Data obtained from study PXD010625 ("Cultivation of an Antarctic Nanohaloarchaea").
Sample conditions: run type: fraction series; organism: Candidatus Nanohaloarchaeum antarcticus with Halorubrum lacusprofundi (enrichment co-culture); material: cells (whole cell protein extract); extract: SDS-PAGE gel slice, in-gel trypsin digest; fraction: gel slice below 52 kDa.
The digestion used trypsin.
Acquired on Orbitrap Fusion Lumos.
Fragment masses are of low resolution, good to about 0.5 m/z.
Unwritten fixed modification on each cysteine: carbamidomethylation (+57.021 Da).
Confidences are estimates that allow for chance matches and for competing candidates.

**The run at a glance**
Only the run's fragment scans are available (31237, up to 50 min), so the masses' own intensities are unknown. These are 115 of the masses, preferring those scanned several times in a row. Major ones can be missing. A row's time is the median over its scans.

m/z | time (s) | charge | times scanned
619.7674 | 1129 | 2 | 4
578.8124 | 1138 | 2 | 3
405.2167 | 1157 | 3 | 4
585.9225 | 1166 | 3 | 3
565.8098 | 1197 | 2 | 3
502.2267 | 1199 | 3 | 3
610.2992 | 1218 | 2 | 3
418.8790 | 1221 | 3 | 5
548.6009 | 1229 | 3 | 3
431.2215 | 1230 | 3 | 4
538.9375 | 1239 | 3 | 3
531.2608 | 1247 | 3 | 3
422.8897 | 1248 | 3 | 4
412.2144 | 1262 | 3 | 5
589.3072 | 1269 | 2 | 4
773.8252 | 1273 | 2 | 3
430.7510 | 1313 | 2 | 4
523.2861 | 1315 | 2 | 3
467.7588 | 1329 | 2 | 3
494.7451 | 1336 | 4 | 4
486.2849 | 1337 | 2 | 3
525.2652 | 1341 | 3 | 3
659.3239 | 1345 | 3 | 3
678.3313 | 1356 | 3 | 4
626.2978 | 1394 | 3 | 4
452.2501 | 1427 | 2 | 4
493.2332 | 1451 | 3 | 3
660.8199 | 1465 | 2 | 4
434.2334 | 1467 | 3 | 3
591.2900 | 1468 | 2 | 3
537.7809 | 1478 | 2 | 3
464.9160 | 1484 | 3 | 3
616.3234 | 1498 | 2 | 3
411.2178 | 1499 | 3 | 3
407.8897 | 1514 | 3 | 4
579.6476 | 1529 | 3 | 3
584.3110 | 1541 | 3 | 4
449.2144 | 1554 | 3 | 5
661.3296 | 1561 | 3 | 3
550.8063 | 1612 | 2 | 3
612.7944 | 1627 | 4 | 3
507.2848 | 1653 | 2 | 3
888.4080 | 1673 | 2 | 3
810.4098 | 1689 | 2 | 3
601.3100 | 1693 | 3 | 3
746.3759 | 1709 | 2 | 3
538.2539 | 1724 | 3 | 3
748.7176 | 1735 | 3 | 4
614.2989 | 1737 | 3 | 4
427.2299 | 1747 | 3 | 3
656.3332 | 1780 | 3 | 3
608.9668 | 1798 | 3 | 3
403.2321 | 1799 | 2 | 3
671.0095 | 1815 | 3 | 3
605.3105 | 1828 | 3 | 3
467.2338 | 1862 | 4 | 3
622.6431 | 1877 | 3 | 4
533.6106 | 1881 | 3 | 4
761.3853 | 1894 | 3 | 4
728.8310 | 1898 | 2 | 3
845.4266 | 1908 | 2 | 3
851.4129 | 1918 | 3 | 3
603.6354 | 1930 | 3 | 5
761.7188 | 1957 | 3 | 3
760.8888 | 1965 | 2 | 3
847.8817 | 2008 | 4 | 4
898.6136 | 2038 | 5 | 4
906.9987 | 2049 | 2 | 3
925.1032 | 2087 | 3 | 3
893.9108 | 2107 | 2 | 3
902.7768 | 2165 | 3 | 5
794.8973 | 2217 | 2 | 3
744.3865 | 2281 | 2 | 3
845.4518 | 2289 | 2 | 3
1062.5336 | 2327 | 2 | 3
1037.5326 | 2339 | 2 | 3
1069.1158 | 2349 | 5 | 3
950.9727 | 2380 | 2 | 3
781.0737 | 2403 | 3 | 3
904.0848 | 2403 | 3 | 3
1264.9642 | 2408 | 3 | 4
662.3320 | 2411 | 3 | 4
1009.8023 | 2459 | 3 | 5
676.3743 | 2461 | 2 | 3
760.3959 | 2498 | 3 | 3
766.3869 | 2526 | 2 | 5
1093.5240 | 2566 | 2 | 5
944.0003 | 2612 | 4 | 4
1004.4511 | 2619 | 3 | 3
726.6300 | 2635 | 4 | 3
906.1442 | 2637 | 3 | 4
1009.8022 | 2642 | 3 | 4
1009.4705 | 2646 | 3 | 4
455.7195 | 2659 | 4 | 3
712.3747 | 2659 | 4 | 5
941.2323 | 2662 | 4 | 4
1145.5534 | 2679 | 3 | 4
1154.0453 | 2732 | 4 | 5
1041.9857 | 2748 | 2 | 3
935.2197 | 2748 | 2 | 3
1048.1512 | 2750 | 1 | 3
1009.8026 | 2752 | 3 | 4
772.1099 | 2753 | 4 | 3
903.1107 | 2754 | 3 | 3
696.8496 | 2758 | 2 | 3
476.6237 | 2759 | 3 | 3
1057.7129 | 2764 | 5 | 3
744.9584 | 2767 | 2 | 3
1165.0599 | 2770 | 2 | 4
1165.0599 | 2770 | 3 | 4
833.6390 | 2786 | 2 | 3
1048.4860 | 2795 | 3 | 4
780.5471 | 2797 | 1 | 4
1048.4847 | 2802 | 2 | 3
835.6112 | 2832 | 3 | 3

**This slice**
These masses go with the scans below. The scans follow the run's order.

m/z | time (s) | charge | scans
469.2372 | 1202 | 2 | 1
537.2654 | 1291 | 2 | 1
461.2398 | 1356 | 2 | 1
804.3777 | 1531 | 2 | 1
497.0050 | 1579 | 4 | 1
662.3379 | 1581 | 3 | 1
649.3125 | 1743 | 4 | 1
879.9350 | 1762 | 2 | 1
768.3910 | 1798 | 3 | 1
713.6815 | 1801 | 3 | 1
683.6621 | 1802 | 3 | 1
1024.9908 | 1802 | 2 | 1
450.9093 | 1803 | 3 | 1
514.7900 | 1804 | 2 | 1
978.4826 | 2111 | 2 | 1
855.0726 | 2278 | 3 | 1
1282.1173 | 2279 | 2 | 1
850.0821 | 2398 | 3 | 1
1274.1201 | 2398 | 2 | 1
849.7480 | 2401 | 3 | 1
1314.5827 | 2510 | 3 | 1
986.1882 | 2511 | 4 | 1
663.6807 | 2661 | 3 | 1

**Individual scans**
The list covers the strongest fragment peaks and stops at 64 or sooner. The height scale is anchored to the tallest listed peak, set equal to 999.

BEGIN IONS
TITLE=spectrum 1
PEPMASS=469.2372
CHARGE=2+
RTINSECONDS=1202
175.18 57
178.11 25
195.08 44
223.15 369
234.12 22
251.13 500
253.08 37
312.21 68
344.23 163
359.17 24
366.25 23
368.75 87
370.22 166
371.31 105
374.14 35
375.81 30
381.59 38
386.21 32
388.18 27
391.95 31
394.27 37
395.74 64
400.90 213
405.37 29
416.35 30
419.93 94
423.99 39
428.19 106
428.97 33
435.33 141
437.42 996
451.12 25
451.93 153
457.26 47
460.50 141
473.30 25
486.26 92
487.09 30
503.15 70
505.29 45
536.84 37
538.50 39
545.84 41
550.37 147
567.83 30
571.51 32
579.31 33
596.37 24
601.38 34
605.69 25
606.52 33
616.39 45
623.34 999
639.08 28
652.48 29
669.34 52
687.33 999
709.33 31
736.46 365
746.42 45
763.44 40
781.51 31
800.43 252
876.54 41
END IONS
Interpreted peaks:
175.18 → y1 +R
435.33 → y3 +LM[+15.9949]
550.37 → y4 +D
687.33 → y5 +H
344.23 → y5++
800.43 → y6 +L
400.90 → y6++
251.13 → b2 +HL
388.18 → b3 +H
616.39 → b5 +DL
763.44 → b6 +M[+15.9949]
669.34 → y5-H2O
370.22 → b3-H2O
486.26 → b4-NH3
223.15 → a2
460.50 → parent-H2O++
487.09 → b4-NH3 M+1
Potential peptides:
1) HLHDLM[+15.9949]R - 99%

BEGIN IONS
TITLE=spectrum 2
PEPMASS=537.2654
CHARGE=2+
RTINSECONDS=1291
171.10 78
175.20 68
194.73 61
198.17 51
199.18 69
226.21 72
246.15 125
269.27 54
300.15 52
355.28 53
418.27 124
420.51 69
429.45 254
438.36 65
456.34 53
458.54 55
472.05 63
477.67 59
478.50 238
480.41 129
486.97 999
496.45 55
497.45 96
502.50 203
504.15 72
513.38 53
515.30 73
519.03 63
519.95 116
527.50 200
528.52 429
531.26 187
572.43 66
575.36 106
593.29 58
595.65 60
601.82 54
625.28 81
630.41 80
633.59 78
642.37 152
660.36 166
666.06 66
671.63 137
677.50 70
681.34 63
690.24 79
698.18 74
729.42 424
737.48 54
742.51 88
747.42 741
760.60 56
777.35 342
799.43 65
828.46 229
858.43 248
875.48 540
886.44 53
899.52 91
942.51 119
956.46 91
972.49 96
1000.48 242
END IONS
Interpreted peaks:
175.20 → y1 +R
418.27 → y3 +NE
531.26 → y4 +I
660.36 → y5 +E
747.42 → y6 +S
875.48 → y7 +Q
438.36 → y7++
972.49 → y8 +P
486.97 → y8++
199.18 → b2 +TP
899.52 → b8
513.38 → y4-H2O
642.37 → y5-H2O
729.42 → y6-H2O
858.43 → y7-NH3
429.45 → y7-H2O++
171.10 → a2
515.30 → a5
528.52 → parent-H2O++
Potential peptides:
1) TPQSEINER - 98%

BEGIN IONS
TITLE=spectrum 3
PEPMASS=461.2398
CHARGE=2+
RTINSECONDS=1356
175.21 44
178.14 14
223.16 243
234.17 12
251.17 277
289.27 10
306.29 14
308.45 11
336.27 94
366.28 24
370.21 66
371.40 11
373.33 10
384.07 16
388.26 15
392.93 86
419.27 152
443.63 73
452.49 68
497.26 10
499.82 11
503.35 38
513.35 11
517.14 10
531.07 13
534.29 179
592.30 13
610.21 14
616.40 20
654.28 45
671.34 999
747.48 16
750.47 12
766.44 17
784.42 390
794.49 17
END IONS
Relative to scan 1, the neutral mass is about 15.99 Da lighter. The peaks in common include scan 1's b2 and y1. Shifted by that mass, divided by the ion's charge: scan 1's y3 to 419.27, y4 to 534.29, y5 to 671.34, y5++ to 336.27, y6 to 784.42.
Interpreted peaks:
175.21 → y1 +R
419.27 → y3 +LM
534.29 → y4 +D
671.34 → y5 +H
336.27 → y5++
784.42 → y6 +L
392.93 → y6++
251.17 → b2 +HL
503.35 → b4 +HD
654.28 → y5-NH3
370.21 → b3-H2O
223.16 → a2
452.49 → parent-H2O++
371.40 → b3-H2O M+1
Potential peptides:
1) HLHDLMR - 99%

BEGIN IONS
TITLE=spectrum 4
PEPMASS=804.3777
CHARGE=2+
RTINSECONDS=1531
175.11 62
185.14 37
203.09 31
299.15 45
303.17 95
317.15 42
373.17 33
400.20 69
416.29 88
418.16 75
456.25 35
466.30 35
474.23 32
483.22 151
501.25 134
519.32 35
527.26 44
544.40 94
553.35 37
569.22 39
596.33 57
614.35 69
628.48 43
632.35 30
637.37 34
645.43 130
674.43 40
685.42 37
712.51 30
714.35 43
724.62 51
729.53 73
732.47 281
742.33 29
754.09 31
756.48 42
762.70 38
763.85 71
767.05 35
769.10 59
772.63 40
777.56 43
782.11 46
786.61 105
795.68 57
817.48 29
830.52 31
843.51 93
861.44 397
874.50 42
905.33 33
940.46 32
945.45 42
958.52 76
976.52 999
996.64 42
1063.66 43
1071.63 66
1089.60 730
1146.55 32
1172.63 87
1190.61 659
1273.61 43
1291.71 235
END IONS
Interpreted peaks:
303.17 → y2 +QR
416.29 → y3 +I
544.40 → y4 +Q
645.43 → y5 +T
732.47 → y6 +S
861.44 → y7 +E
976.52 → y8 +D
1089.60 → y9 +L
1190.61 → y10 +T
1291.71 → y11 +T
203.09 → b2 +DS
317.15 → b3 +N
418.16 → b4 +T
519.32 → b5 +T
632.35 → b6 +L
527.26 → y4-NH3
714.35 → y6-H2O
843.51 → y7-H2O
958.52 → y8-H2O
1071.63 → y9-H2O
1172.63 → y10-H2O
1273.61 → y11-H2O
185.14 → b2-H2O
299.15 → b3-H2O
400.20 → b4-H2O
501.25 → b5-H2O
614.35 → b6-H2O
945.45 → b9-H2O
Potential peptides:
1) DSNTTLDESTQIQR - 99%

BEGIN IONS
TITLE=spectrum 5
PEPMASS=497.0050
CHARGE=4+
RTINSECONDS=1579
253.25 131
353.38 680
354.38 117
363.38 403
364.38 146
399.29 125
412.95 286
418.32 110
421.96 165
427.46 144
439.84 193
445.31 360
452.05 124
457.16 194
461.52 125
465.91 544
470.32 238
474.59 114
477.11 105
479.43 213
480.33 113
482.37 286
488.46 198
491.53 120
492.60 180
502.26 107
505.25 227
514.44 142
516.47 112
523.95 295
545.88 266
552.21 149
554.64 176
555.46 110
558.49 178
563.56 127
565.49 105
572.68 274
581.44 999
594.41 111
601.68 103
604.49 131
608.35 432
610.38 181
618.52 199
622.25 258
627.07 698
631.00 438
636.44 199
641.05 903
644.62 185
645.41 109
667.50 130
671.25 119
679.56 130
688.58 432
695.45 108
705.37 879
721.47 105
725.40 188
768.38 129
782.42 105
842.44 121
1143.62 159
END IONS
Interpreted peaks:
445.31 → y4
608.35 → y5 +Y
705.37 → y6 +P
353.38 → y6++
842.44 → y7 +H
523.95 → y9++ +GF
581.44 → y10++ +D
631.00 → y11++ +V
688.58 → y12++ +D
482.37 → b4
610.38 → b5 +K
725.40 → b6 +D
363.38 → b6++
412.95 → b7++ +V
470.32 → b8++ +D
1143.62 → b10 +GF
641.05 → b11++ +H
253.25 → b2-NH3
492.60 → parent-H2O++++
Potential peptides:
1) IRPDKDVDGFHPYNVGR - 99%

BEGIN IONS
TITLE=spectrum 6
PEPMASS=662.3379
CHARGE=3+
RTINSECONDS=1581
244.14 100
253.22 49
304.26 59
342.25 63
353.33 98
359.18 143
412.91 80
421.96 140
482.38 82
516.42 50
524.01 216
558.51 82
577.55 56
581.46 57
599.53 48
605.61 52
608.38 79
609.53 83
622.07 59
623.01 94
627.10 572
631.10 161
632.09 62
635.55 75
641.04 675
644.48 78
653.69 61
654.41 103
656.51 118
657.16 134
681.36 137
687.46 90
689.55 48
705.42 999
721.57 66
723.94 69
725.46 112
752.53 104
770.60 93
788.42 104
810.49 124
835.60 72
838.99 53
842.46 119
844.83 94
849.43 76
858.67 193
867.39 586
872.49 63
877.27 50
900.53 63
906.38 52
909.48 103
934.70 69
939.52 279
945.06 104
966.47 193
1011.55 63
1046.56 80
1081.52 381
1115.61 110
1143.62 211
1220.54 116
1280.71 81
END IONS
Same neutral mass as scan 5, in a different charge state and at about the same time. The peaks in common include scan 5's b11++, y5, y6, y6++, y7, y9++, y10++ and y11++.
Interpreted peaks:
608.38 → y5
705.42 → y6 +P
353.33 → y6++
842.46 → y7 +H
1046.56 → y9 +GF
524.01 → y9++
581.46 → y10++ +D
631.10 → y11++ +V
752.53 → y13++ +KD
858.67 → y15++ +PD
482.38 → b4
725.46 → b6 +KD
939.52 → b8 +VD
1143.62 → b10 +GF
1280.71 → b11 +H
641.04 → b11++
689.55 → b12++ +P
687.46 → y6-H2O
849.43 → y15-H2O++
253.22 → b2-NH3
656.51 → parent-H2O+++
Potential peptides:
1) IRPDKDVDGFHPYNVGR - 99%

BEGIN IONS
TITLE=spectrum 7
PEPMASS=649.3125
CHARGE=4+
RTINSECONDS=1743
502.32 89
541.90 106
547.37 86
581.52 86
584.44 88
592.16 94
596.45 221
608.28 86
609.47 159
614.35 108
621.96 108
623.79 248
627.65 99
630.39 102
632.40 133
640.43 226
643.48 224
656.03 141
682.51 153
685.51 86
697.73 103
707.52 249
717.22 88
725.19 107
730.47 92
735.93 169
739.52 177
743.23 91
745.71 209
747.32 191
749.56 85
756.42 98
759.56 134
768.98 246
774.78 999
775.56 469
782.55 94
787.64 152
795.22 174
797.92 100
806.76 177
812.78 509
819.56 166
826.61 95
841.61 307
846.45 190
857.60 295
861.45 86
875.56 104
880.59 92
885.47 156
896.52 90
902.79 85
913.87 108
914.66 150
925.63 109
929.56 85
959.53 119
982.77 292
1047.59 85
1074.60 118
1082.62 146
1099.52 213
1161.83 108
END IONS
Interpreted peaks:
632.40 → y5
747.32 → y6 +D
846.45 → y7 +V
959.53 → y8 +L
1074.60 → y9 +D
857.60 → y14++
913.87 → y15++ +L
982.77 → y16++ +H
1161.83 → y20++
774.78 → y20+++
812.78 → y21+++ +I
841.61 → y22+++ +S
630.39 → b7
880.59 → b9 +HL
Potential peptides:
1) ASISDGVHLYSHDHDLVDQTEVR isolated at M+1 - 95%

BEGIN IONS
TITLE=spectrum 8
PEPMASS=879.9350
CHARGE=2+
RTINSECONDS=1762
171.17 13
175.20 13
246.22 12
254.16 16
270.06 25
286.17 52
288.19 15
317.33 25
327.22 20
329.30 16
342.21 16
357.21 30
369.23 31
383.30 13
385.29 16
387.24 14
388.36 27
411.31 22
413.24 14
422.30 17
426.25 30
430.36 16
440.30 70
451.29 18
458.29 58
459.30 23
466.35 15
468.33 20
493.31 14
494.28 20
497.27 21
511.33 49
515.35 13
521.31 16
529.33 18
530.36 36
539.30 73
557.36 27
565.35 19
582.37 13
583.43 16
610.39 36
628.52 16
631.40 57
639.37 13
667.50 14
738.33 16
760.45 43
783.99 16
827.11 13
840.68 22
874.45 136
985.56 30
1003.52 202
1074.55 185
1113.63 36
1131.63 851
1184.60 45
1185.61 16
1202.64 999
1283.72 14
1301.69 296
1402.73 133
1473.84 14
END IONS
Interpreted peaks:
175.20 → y1 +R
246.22 → y2 +A
317.33 → y3 +A
388.36 → y4 +A
459.30 → y5 +A
530.36 → y6 +A
631.40 → y7 +T
760.45 → y8 +E
874.45 → y9 +N
1003.52 → y10 +E
1074.55 → y11 +A
1131.63 → y12 +G
1202.64 → y13 +A
1301.69 → y14 +V
1402.73 → y15 +T
286.17 → b3 +GLD
357.21 → b4 +A
458.29 → b5 +T
557.36 → b6 +V
985.56 → y10-H2O
1113.63 → y12-H2O
1184.60 → y13-H2O
440.30 → b5-H2O
539.30 → b6-H2O
610.39 → b7-H2O
Potential peptides:
1) GLDATVAGAENETAAAAAR - 99%

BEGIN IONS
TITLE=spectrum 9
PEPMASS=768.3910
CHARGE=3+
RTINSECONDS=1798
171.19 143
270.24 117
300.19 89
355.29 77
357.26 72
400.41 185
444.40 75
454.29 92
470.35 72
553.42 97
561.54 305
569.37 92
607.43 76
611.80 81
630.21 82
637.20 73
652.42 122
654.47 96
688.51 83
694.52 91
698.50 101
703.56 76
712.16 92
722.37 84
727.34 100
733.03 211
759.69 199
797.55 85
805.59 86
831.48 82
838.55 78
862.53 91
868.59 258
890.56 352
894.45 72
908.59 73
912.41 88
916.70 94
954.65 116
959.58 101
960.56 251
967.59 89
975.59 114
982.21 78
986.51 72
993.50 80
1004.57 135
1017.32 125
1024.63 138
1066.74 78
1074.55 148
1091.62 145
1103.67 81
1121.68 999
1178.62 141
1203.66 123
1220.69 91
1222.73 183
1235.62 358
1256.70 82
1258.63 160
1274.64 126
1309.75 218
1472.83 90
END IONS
Interpreted peaks:
355.29 → y3 +AHK
454.29 → y4 +V
553.42 → y5 +V
652.42 → y6 +V
868.59 → y8 +TD
967.59 → y9 +V
1024.63 → y10 +G
1121.68 → y11 +P
561.54 → y11++
1222.73 → y12 +T
1309.75 → y13 +S
1472.83 → y14 +Y
1017.32 → y20++
1066.74 → y21++ +V
171.19 → b2 +AV
270.24 → b3 +V
470.35 → b5 +AE
993.50 → b10
1103.67 → y11-H2O
611.80 → y12++ or y18+++
Potential peptides:
1) AVVAEGSTDYSTPGVTDVVVAHK isolated at M+1 - 99%

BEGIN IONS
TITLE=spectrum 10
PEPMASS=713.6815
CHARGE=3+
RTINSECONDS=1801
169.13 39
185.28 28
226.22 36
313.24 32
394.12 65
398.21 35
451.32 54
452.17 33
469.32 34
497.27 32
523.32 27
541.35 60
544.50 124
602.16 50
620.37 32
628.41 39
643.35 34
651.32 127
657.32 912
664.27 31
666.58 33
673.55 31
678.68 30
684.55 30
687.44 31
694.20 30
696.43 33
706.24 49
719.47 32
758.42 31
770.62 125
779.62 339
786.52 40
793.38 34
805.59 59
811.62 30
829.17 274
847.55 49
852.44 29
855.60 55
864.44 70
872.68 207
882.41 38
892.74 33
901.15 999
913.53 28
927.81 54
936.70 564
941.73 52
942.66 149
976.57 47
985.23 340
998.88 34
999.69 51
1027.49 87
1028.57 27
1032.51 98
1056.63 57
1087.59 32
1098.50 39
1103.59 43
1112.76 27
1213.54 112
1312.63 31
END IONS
Interpreted peaks:
673.55 → y6
786.52 → y7 +L
1087.59 → y10 +ADD
666.58 → y12++ +ED
779.62 → y14++ +EP
829.17 → y15++ +V
872.68 → y16++ +S
901.15 → y17++ +G
936.70 → y18++ +A
985.23 → y19++ +P
657.32 → y19+++
469.32 → b10++
770.62 → y14-H2O++
1032.51 → y20-H2O++
544.50 → y10++ or y5
651.32 → y19-H2O+++ or y19-NH3+++
Potential peptides:
1) GLPAGSVEPEDADDLERAAAR - 99%

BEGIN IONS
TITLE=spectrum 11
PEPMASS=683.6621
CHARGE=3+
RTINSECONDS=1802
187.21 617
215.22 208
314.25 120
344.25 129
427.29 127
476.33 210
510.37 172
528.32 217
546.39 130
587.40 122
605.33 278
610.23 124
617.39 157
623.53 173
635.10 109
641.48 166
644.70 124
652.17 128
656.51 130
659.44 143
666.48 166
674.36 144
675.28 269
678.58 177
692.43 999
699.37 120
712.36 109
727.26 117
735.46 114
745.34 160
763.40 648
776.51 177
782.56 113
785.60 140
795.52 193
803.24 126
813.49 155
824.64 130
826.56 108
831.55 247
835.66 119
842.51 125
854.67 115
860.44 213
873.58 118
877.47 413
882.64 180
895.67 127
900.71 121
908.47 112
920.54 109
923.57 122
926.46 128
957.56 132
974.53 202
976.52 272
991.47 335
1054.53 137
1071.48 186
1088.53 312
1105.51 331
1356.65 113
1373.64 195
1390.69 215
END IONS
Interpreted peaks:
476.33 → y4
605.33 → y5 +E
692.43 → y6 +S
763.40 → y7 +A
877.47 → y8 +N
991.47 → y9 +N
1105.51 → y10 +N
1390.69 → y13 +GDL
803.24 → y15++ +TL
974.53 → y18++ +IET
215.22 → b2 +TI
344.25 → b3 +E
546.39 → b5 +TT
659.44 → b6 +L
831.55 → b8 +GD
674.36 → y6-H2O
860.44 → y8-NH3
1088.53 → y10-NH3
1373.64 → y13-NH3
427.29 → b4-H2O
528.32 → b5-H2O
641.48 → b6-H2O
813.49 → b8-H2O
635.10 → b12-H2O++
835.66 → b16-H2O++
187.21 → a2
Potential peptides:
1) TIETTLGDLNNNASENNTK - 99%

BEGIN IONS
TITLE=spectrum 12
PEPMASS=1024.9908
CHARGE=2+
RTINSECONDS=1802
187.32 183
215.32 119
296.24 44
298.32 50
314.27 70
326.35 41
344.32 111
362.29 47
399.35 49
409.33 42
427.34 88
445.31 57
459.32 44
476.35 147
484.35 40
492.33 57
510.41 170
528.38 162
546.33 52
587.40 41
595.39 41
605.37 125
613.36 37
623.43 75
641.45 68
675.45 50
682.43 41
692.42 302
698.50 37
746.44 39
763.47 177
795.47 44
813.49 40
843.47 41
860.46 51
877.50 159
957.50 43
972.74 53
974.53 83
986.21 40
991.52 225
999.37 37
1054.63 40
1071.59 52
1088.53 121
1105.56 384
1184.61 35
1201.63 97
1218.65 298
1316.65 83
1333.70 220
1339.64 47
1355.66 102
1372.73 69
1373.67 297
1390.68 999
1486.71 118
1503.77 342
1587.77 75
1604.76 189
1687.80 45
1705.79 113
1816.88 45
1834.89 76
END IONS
The same neutral mass as scan 11, in a different charge state and at about the same time. The peaks in common include that scan's y4, y5, y6, y7, y8, y9, y10 and y13.
Interpreted peaks:
362.29 → y3 +NTK
476.35 → y4 +N
605.37 → y5 +E
692.42 → y6 +S
763.47 → y7 +A
877.50 → y8 +N
991.52 → y9 +N
1105.56 → y10 +N
1218.65 → y11 +L
1333.70 → y12 +D
1390.68 → y13 +G
1503.77 → y14 +L
1604.76 → y15 +T
1705.79 → y16 +T
1834.89 → y17 +E
215.32 → b2 +TI
445.31 → b4 +ET
546.33 → b5 +T
459.32 → y4-NH3
587.40 → y5-H2O
675.45 → y6-NH3
746.44 → y7-NH3
860.46 → y8-NH3
1088.53 → y10-NH3
1201.63 → y11-NH3
1316.65 → y12-NH3
1372.73 → y13-H2O
1373.67 → y13-NH3
1486.71 → y14-NH3
1587.77 → y15-NH3
1816.88 → y17-H2O
326.35 → b3-H2O
427.34 → b4-H2O
528.38 → b5-H2O
641.45 → b6-H2O
698.50 → b7-H2O
813.49 → b8-H2O
1339.64 → b13-H2O
187.32 → a2
344.32 → b3 or y3-H2O
974.53 → y9-NH3 or y18++
Potential peptides:
1) TIETTLGDLNNNASENNTK - 99%

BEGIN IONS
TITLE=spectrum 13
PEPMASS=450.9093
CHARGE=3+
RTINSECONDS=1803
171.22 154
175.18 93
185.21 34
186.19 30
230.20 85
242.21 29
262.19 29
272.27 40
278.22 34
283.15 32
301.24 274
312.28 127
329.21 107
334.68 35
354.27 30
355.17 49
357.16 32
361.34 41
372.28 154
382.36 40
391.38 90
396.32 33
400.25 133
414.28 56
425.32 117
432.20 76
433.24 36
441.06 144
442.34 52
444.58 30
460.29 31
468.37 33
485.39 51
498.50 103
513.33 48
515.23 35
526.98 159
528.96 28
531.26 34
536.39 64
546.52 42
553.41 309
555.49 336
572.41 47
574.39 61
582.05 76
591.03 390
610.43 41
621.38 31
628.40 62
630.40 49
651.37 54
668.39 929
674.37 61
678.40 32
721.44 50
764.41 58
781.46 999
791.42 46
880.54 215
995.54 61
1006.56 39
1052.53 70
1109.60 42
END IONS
Interpreted peaks:
175.18 → y1 +R
312.28 → y2 +H
425.32 → y3 +L
553.41 → y4 +Q
668.39 → y5 +D
781.46 → y6 +I
391.38 → y6++
880.54 → y7 +V
441.06 → y7++
995.54 → y8 +D
498.50 → y8++
1052.53 → y9 +G
526.98 → y9++
1109.60 → y10 +G
555.49 → y10++
591.03 → y11++ +A
171.22 → b2 +GL
242.21 → b3 +A
536.39 → y4-NH3
651.37 → y5-NH3
764.41 → y6-NH3
Potential peptides:
1) GLAGGDVIDQLHR - 99%

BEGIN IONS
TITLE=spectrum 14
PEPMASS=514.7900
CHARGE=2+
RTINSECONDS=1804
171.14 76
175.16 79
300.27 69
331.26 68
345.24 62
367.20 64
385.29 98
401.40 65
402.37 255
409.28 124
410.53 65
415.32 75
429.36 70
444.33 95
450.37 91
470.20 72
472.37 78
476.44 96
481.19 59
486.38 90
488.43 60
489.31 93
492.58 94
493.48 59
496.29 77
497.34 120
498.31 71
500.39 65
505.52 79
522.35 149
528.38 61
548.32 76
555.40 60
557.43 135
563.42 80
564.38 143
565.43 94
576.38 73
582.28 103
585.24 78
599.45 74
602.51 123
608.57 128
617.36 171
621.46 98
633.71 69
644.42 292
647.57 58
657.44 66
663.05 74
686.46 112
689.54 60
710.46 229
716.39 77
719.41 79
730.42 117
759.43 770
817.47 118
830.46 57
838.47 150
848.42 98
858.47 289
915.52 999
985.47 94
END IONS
Interpreted peaks:
175.16 → y1 +R
331.26 → y3 +VG
402.37 → y4 +A
644.42 → y6 +EI
759.43 → y7 +D
858.47 → y8 +V
915.52 → y9 +G
171.14 → b2 +IG
367.20 → b4-H2O
496.29 → b5-H2O
599.45 → a6
385.29 → b4 or y4-NH3
Potential peptides:
1) IGVDEIAVGR - 99%

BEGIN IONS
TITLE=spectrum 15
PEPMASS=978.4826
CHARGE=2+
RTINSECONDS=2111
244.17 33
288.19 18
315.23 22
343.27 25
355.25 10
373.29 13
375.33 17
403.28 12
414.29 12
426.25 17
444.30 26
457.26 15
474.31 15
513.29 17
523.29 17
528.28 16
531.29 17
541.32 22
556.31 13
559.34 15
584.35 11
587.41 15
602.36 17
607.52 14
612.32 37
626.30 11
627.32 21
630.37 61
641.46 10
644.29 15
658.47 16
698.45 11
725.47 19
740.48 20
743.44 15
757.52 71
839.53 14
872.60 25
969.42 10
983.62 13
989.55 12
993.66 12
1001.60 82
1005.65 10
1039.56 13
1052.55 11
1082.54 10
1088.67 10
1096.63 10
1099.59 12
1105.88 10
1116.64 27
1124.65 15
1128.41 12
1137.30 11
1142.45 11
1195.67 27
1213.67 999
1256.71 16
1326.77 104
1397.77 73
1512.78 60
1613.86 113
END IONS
Interpreted peaks:
658.47 → y6
757.52 → y7 +V
872.60 → y8 +D
1001.60 → y9 +E
1116.64 → y10 +D
1213.67 → y11 +P
1326.77 → y12 +I
1397.77 → y13 +A
1512.78 → y14 +D
1613.86 → y15 +T
244.17 → b3 +DAG
343.27 → b4 +V
444.30 → b5 +T
630.37 → b7 +DA
740.48 → y7-NH3
1195.67 → y11-H2O
541.32 → b6-H2O
612.32 → b7-H2O
315.23 → a4
Potential peptides:
1) DAGVTDAIPDEDVALVAER - 99%

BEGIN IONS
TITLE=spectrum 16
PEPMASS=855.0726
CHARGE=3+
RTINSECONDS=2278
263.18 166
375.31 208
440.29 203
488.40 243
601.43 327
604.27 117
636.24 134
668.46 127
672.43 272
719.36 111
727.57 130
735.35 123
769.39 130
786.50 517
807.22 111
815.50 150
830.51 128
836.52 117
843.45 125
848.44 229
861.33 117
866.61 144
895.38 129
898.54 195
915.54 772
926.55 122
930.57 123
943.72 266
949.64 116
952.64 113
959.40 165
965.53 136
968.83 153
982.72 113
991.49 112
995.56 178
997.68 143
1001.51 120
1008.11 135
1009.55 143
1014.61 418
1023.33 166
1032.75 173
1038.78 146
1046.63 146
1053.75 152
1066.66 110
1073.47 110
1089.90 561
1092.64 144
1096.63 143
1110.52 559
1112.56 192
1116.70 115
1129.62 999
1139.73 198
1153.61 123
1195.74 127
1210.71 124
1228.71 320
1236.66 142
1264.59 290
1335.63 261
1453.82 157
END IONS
Interpreted peaks:
375.31 → y3 +EAR
488.40 → y4 +I
601.43 → y5 +L
672.43 → y6 +A
786.50 → y7 +N
915.54 → y8 +E
1014.61 → y9 +V
1129.62 → y10 +D
1228.71 → y11 +V
1453.82 → y14 +PGA
727.57 → y14++
263.18 → b2 +YV
719.36 → b6
995.56 → b8 +M[+15.9949]E
1110.52 → b9 +D
1264.59 → b11 +PG
1335.63 → b12 +A
668.46 → b12++
1038.78 → b19++
898.54 → y8-NH3
1210.71 → y11-H2O
848.44 → b7-H2O
Potential peptides:
1) YVLVDEM[+15.9949]EDPGAVDVENALIEAR - 90%

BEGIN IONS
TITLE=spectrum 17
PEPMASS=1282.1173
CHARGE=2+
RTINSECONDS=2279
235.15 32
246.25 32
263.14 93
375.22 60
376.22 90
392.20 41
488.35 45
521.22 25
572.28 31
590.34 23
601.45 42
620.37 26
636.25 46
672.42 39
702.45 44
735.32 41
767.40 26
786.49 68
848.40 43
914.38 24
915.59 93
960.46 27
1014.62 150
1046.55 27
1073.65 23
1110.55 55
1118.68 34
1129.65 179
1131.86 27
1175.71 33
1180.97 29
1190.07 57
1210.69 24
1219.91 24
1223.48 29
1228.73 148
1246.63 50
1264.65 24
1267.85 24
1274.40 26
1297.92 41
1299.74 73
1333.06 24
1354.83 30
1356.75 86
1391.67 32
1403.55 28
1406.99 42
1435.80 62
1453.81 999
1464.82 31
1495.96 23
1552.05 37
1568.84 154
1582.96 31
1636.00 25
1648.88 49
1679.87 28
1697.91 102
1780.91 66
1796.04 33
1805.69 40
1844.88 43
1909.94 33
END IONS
Same neutral mass as scan 16, at another charge and at about the same time. Recurring here: that scan's y5, y6, y7, y8, y9, y10, y11 and y14.
Interpreted peaks:
246.25 → y2 +AR
375.22 → y3 +E
488.35 → y4 +I
601.45 → y5 +L
672.42 → y6 +A
786.49 → y7 +N
915.59 → y8 +E
1014.62 → y9 +V
1129.65 → y10 +D
1228.73 → y11 +V
1299.74 → y12 +A
1356.75 → y13 +G
1453.81 → y14 +P
1568.84 → y15 +D
1697.91 → y16 +E
1844.88 → y17 +M[+15.9949]
263.14 → b2 +YV
376.22 → b3 +L
590.34 → b5 +VD
1110.55 → b9
1264.65 → b11 +PG
1648.88 → b15
1210.69 → y11-H2O
1435.80 → y14-H2O
1679.87 → y16-H2O
572.28 → b5-H2O
848.40 → b7-H2O
1246.63 → b11-H2O
235.15 → a2
Potential peptides:
1) YVLVDEM[+15.9949]EDPGAVDVENALIEAR - 99%

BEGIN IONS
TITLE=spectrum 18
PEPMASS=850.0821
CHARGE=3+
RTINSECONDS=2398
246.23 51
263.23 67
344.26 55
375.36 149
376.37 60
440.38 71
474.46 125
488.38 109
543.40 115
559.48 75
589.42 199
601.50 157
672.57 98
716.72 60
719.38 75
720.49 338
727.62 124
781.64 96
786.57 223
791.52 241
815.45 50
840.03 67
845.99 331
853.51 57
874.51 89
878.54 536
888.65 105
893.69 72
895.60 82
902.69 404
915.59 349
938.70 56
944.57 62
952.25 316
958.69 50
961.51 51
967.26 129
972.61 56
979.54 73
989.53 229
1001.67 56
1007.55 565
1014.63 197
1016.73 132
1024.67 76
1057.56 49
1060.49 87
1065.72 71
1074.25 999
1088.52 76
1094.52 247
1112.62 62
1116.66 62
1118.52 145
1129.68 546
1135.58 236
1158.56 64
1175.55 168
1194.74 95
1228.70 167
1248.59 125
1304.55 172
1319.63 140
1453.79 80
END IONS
Interpreted peaks:
246.23 → y2 +AR
375.36 → y3 +E
488.38 → y4 +I
601.50 → y5 +L
672.57 → y6 +A
786.57 → y7 +N
915.59 → y8 +E
1014.63 → y9 +V
1129.68 → y10 +D
1228.70 → y11 +V
1453.79 → y14 +PGA
727.62 → y14++
263.23 → b2 +YV
719.38 → b6
1094.52 → b9 +MED
1248.59 → b11 +PG
1319.63 → b12 +A
938.70 → b17++
1112.62 → y10-NH3
961.51 → b8-H2O
Potential peptides:
1) YVLVDEMEDPGAVDVENALIEAR isolated at M+1 - 99%

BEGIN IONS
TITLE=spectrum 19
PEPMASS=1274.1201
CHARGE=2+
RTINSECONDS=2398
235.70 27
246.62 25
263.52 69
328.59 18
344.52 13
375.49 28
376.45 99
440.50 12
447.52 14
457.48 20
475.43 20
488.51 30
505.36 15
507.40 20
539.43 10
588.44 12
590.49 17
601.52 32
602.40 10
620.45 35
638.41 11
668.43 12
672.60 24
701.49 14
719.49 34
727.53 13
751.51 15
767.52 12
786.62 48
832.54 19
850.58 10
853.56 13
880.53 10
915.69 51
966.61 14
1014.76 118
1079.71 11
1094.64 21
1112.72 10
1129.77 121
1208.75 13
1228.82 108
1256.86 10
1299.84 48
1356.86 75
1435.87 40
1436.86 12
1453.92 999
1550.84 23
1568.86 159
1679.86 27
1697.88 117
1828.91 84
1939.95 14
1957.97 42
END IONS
Relative to scan 16, the neutral mass is about 15.97 Da lighter. The peaks in common include scan 16's y5, y6, y7, y8, y9, y10, y11 and y14. Moved by the same mass: scan 16's b9 to 1094.64.
Interpreted peaks:
375.49 → y3 +EAR
488.51 → y4 +I
601.52 → y5 +L
672.60 → y6 +A
786.62 → y7 +N
915.69 → y8 +E
1014.76 → y9 +V
1129.77 → y10 +D
1228.82 → y11 +V
1299.84 → y12 +A
1356.86 → y13 +G
1453.92 → y14 +P
1568.86 → y15 +D
1697.88 → y16 +E
1828.91 → y17 +M
1957.97 → y18 +E
376.45 → b3 +YVL
475.43 → b4 +V
590.49 → b5 +D
719.49 → b6 +E
850.58 → b7 +M
1094.64 → b9 +ED
1435.87 → y14-H2O
1550.84 → y15-H2O
1679.86 → y16-H2O
457.48 → b4-H2O
701.49 → b6-H2O
832.54 → b7-H2O
602.40 → y5 M+1
Potential peptides:
1) YVLVDEMEDPGAVDVENALIEAR - 99%

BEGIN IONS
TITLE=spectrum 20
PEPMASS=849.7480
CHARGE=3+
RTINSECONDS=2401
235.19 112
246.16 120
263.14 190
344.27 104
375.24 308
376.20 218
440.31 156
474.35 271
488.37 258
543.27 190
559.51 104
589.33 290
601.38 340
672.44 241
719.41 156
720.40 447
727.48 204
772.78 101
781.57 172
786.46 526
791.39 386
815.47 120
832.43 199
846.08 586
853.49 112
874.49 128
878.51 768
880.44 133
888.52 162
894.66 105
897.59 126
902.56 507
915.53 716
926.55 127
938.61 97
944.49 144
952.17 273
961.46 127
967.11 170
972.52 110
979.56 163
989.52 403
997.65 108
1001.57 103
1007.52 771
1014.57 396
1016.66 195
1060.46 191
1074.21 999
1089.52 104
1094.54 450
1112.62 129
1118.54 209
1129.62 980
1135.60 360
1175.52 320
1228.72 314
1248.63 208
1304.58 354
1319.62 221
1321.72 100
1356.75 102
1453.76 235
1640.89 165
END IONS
The same neutral mass as scan 19, at another charge and at about the same time. The peaks in common include scan 19's y6, y7, y8, y9, y10, y11, y13 and y14.
Interpreted peaks:
246.16 → y2 +AR
375.24 → y3 +E
488.37 → y4 +I
601.38 → y5 +L
672.44 → y6 +A
786.46 → y7 +N
915.53 → y8 +E
1014.57 → y9 +V
1129.62 → y10 +D
1228.72 → y11 +V
1356.75 → y13 +GA
1453.76 → y14 +P
727.48 → y14++
263.14 → b2 +YV
719.41 → b6
1094.54 → b9 +MED
1248.63 → b11 +PG
1319.62 → b12 +A
938.61 → b17++
897.59 → y8-H2O
997.65 → y9-NH3
1112.62 → y10-NH3
832.43 → b7-H2O
961.46 → b8-H2O
235.19 → a2
979.56 → b8 or y18++
Potential peptides:
1) YVLVDEMEDPGAVDVENALIEAR - 99%

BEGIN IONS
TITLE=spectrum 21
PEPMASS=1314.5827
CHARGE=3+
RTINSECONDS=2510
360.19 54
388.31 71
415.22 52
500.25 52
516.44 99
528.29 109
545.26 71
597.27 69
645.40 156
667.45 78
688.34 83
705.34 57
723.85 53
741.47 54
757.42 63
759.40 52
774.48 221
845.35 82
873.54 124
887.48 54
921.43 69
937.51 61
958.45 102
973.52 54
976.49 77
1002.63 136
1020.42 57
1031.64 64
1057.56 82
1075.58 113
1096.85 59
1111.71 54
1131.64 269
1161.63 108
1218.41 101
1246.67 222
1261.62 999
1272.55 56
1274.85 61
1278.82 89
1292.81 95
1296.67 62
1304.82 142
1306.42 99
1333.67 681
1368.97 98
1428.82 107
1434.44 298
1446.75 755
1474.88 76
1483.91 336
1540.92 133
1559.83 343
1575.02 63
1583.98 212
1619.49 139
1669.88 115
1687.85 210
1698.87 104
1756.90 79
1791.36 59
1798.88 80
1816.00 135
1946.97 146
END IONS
Interpreted peaks:
388.31 → y3 +NVR
516.44 → y4 +K
645.40 → y5 +E
774.48 → y6 +E
873.54 → y7 +V
1002.63 → y8 +E
1131.64 → y9 +E
1246.67 → y10 +D
1333.67 → y11 +S
667.45 → y11++
1446.75 → y12 +L
723.85 → y12++
1559.83 → y13 +I
1687.85 → y14 +Q
1816.00 → y15 +Q
1946.97 → y16 +M
1031.64 → y17++ +D
1161.63 → y19++ +EM
1218.41 → y20++ +I
1368.97 → y23++ +EGD
1434.44 → y24++ +M
1483.91 → y25++ +V
1583.98 → y27++ +SI
1619.49 → y28++ +A
360.19 → b4
545.26 → b6 +AN
705.34 → b7 +C
976.49 → b10 +ASI
1075.58 → b11 +V
757.42 → y6-NH3
1428.82 → y12-H2O
1669.88 → y14-H2O
1798.88 → y15-NH3
1474.88 → y25-H2O++
1575.02 → y27-H2O++
528.29 → b6-NH3
759.40 → b8-NH3
845.35 → b9-H2O
958.45 → b10-H2O
1057.56 → b11-H2O
688.34 → y17+++ or b7-NH3
Potential peptides:
1) AGACANCASIVMEGDIEMDMQQILSDEEVEEKNVR - 99%

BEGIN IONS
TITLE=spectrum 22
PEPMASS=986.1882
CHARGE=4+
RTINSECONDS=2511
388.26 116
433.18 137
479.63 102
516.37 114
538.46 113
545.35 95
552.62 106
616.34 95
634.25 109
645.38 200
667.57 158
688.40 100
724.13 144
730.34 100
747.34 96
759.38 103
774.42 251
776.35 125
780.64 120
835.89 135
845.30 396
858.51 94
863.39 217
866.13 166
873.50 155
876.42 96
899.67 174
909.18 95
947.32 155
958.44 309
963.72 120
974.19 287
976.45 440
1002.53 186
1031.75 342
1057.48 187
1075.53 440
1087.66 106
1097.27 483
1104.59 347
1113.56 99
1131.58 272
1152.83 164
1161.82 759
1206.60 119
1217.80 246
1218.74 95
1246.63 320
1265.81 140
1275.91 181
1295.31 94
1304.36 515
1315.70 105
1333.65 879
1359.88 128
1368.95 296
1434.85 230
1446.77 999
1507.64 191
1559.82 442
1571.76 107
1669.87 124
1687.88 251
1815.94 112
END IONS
The same neutral mass as scan 21, in a different charge state and at about the same time. Recurring here: scan 21's y12, y12++, y13, y14, y15, y17++, y19++ and y23++.
Interpreted peaks:
388.26 → y3 +NVR
516.37 → y4 +K
645.38 → y5 +E
774.42 → y6 +E
873.50 → y7 +V
1002.53 → y8 +E
1131.58 → y9 +E
1246.63 → y10 +D
1333.65 → y11 +S
667.57 → y11++
1446.77 → y12 +L
724.13 → y12++
1559.82 → y13 +I
780.64 → y13++
1687.88 → y14 +Q
1815.94 → y15 +Q
974.19 → y16++ +M
1031.75 → y17++ +D
1097.27 → y18++ +M
1161.82 → y19++ +E
1275.91 → y21++ +DI
1304.36 → y22++ +G
1368.95 → y23++ +E
545.35 → b6
776.35 → b8 +CA
863.39 → b9 +S
976.45 → b10 +I
1075.53 → b11 +V
538.46 → b11++
1206.60 → b12 +M
1507.64 → b15 +EGD
1113.56 → y9-H2O
1315.70 → y11-H2O
1669.87 → y14-H2O
1295.31 → y22-H2O++
1359.88 → y23-H2O++
759.38 → b8-NH3
845.30 → b9-H2O
958.44 → b10-H2O
1057.48 → b11-H2O
Potential peptides:
1) AGACANCASIVMEGDIEMDMQQILSDEEVEEKNVR - 99%

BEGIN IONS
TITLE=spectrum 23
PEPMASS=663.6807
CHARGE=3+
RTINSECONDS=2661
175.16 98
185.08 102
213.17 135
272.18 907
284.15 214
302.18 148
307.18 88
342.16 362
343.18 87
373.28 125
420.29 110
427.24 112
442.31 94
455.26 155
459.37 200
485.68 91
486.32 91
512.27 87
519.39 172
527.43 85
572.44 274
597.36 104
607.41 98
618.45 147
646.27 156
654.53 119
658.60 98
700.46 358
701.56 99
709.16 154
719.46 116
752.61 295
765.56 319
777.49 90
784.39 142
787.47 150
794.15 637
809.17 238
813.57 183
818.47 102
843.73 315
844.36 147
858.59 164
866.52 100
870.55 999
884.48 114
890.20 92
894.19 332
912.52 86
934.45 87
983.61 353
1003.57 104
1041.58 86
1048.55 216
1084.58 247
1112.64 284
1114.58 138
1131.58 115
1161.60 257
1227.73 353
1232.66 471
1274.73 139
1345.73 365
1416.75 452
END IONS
Interpreted peaks:
175.16 → y1 +R
272.18 → y2 +P
572.44 → y5 +GKD
719.46 → y6 +F
818.47 → y7 +V
1048.55 → y9 +DD
1161.60 → y10 +L
1274.73 → y11 +I
752.61 → y13++ +TQ
809.17 → y14++ +L
844.36 → y15++ +A
894.19 → y16++ +V
302.18 → b3 +DSV
373.28 → b4 +A
486.32 → b5 +L
185.08 → b2-H2O
284.15 → b3-H2O
700.46 → b13-H2O++
Potential peptides:
1) DSVALTQILDDVFGKDPR - 99%

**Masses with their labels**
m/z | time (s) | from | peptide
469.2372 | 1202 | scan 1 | HLHDLM[+15.9949]R
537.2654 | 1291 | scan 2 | TPQSEINER
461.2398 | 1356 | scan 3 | HLHDLMR
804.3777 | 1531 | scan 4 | DSNTTLDESTQIQR
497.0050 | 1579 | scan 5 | IRPDKDVDGFHPYNVGR
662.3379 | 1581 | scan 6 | IRPDKDVDGFHPYNVGR
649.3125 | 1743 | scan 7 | ASISDGVHLYSHDHDLVDQTEVR isolated at M+1
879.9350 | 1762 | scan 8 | GLDATVAGAENETAAAAAR
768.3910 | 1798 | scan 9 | AVVAEGSTDYSTPGVTDVVVAHK isolated at M+1
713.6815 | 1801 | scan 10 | GLPAGSVEPEDADDLERAAAR
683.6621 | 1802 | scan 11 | TIETTLGDLNNNASENNTK
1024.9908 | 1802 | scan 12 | TIETTLGDLNNNASENNTK
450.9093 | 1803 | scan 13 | GLAGGDVIDQLHR
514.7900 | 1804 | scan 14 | IGVDEIAVGR
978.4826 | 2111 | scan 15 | DAGVTDAIPDEDVALVAER
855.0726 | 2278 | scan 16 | YVLVDEM[+15.9949]EDPGAVDVENALIEAR
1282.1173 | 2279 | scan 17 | YVLVDEM[+15.9949]EDPGAVDVENALIEAR
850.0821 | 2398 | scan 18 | YVLVDEMEDPGAVDVENALIEAR isolated at M+1
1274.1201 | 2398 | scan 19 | YVLVDEMEDPGAVDVENALIEAR
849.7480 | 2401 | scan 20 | YVLVDEMEDPGAVDVENALIEAR
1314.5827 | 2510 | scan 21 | AGACANCASIVMEGDIEMDMQQILSDEEVEEKNVR
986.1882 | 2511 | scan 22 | AGACANCASIVMEGDIEMDMQQILSDEEVEEKNVR
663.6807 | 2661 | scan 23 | DSVALTQILDDVFGKDPR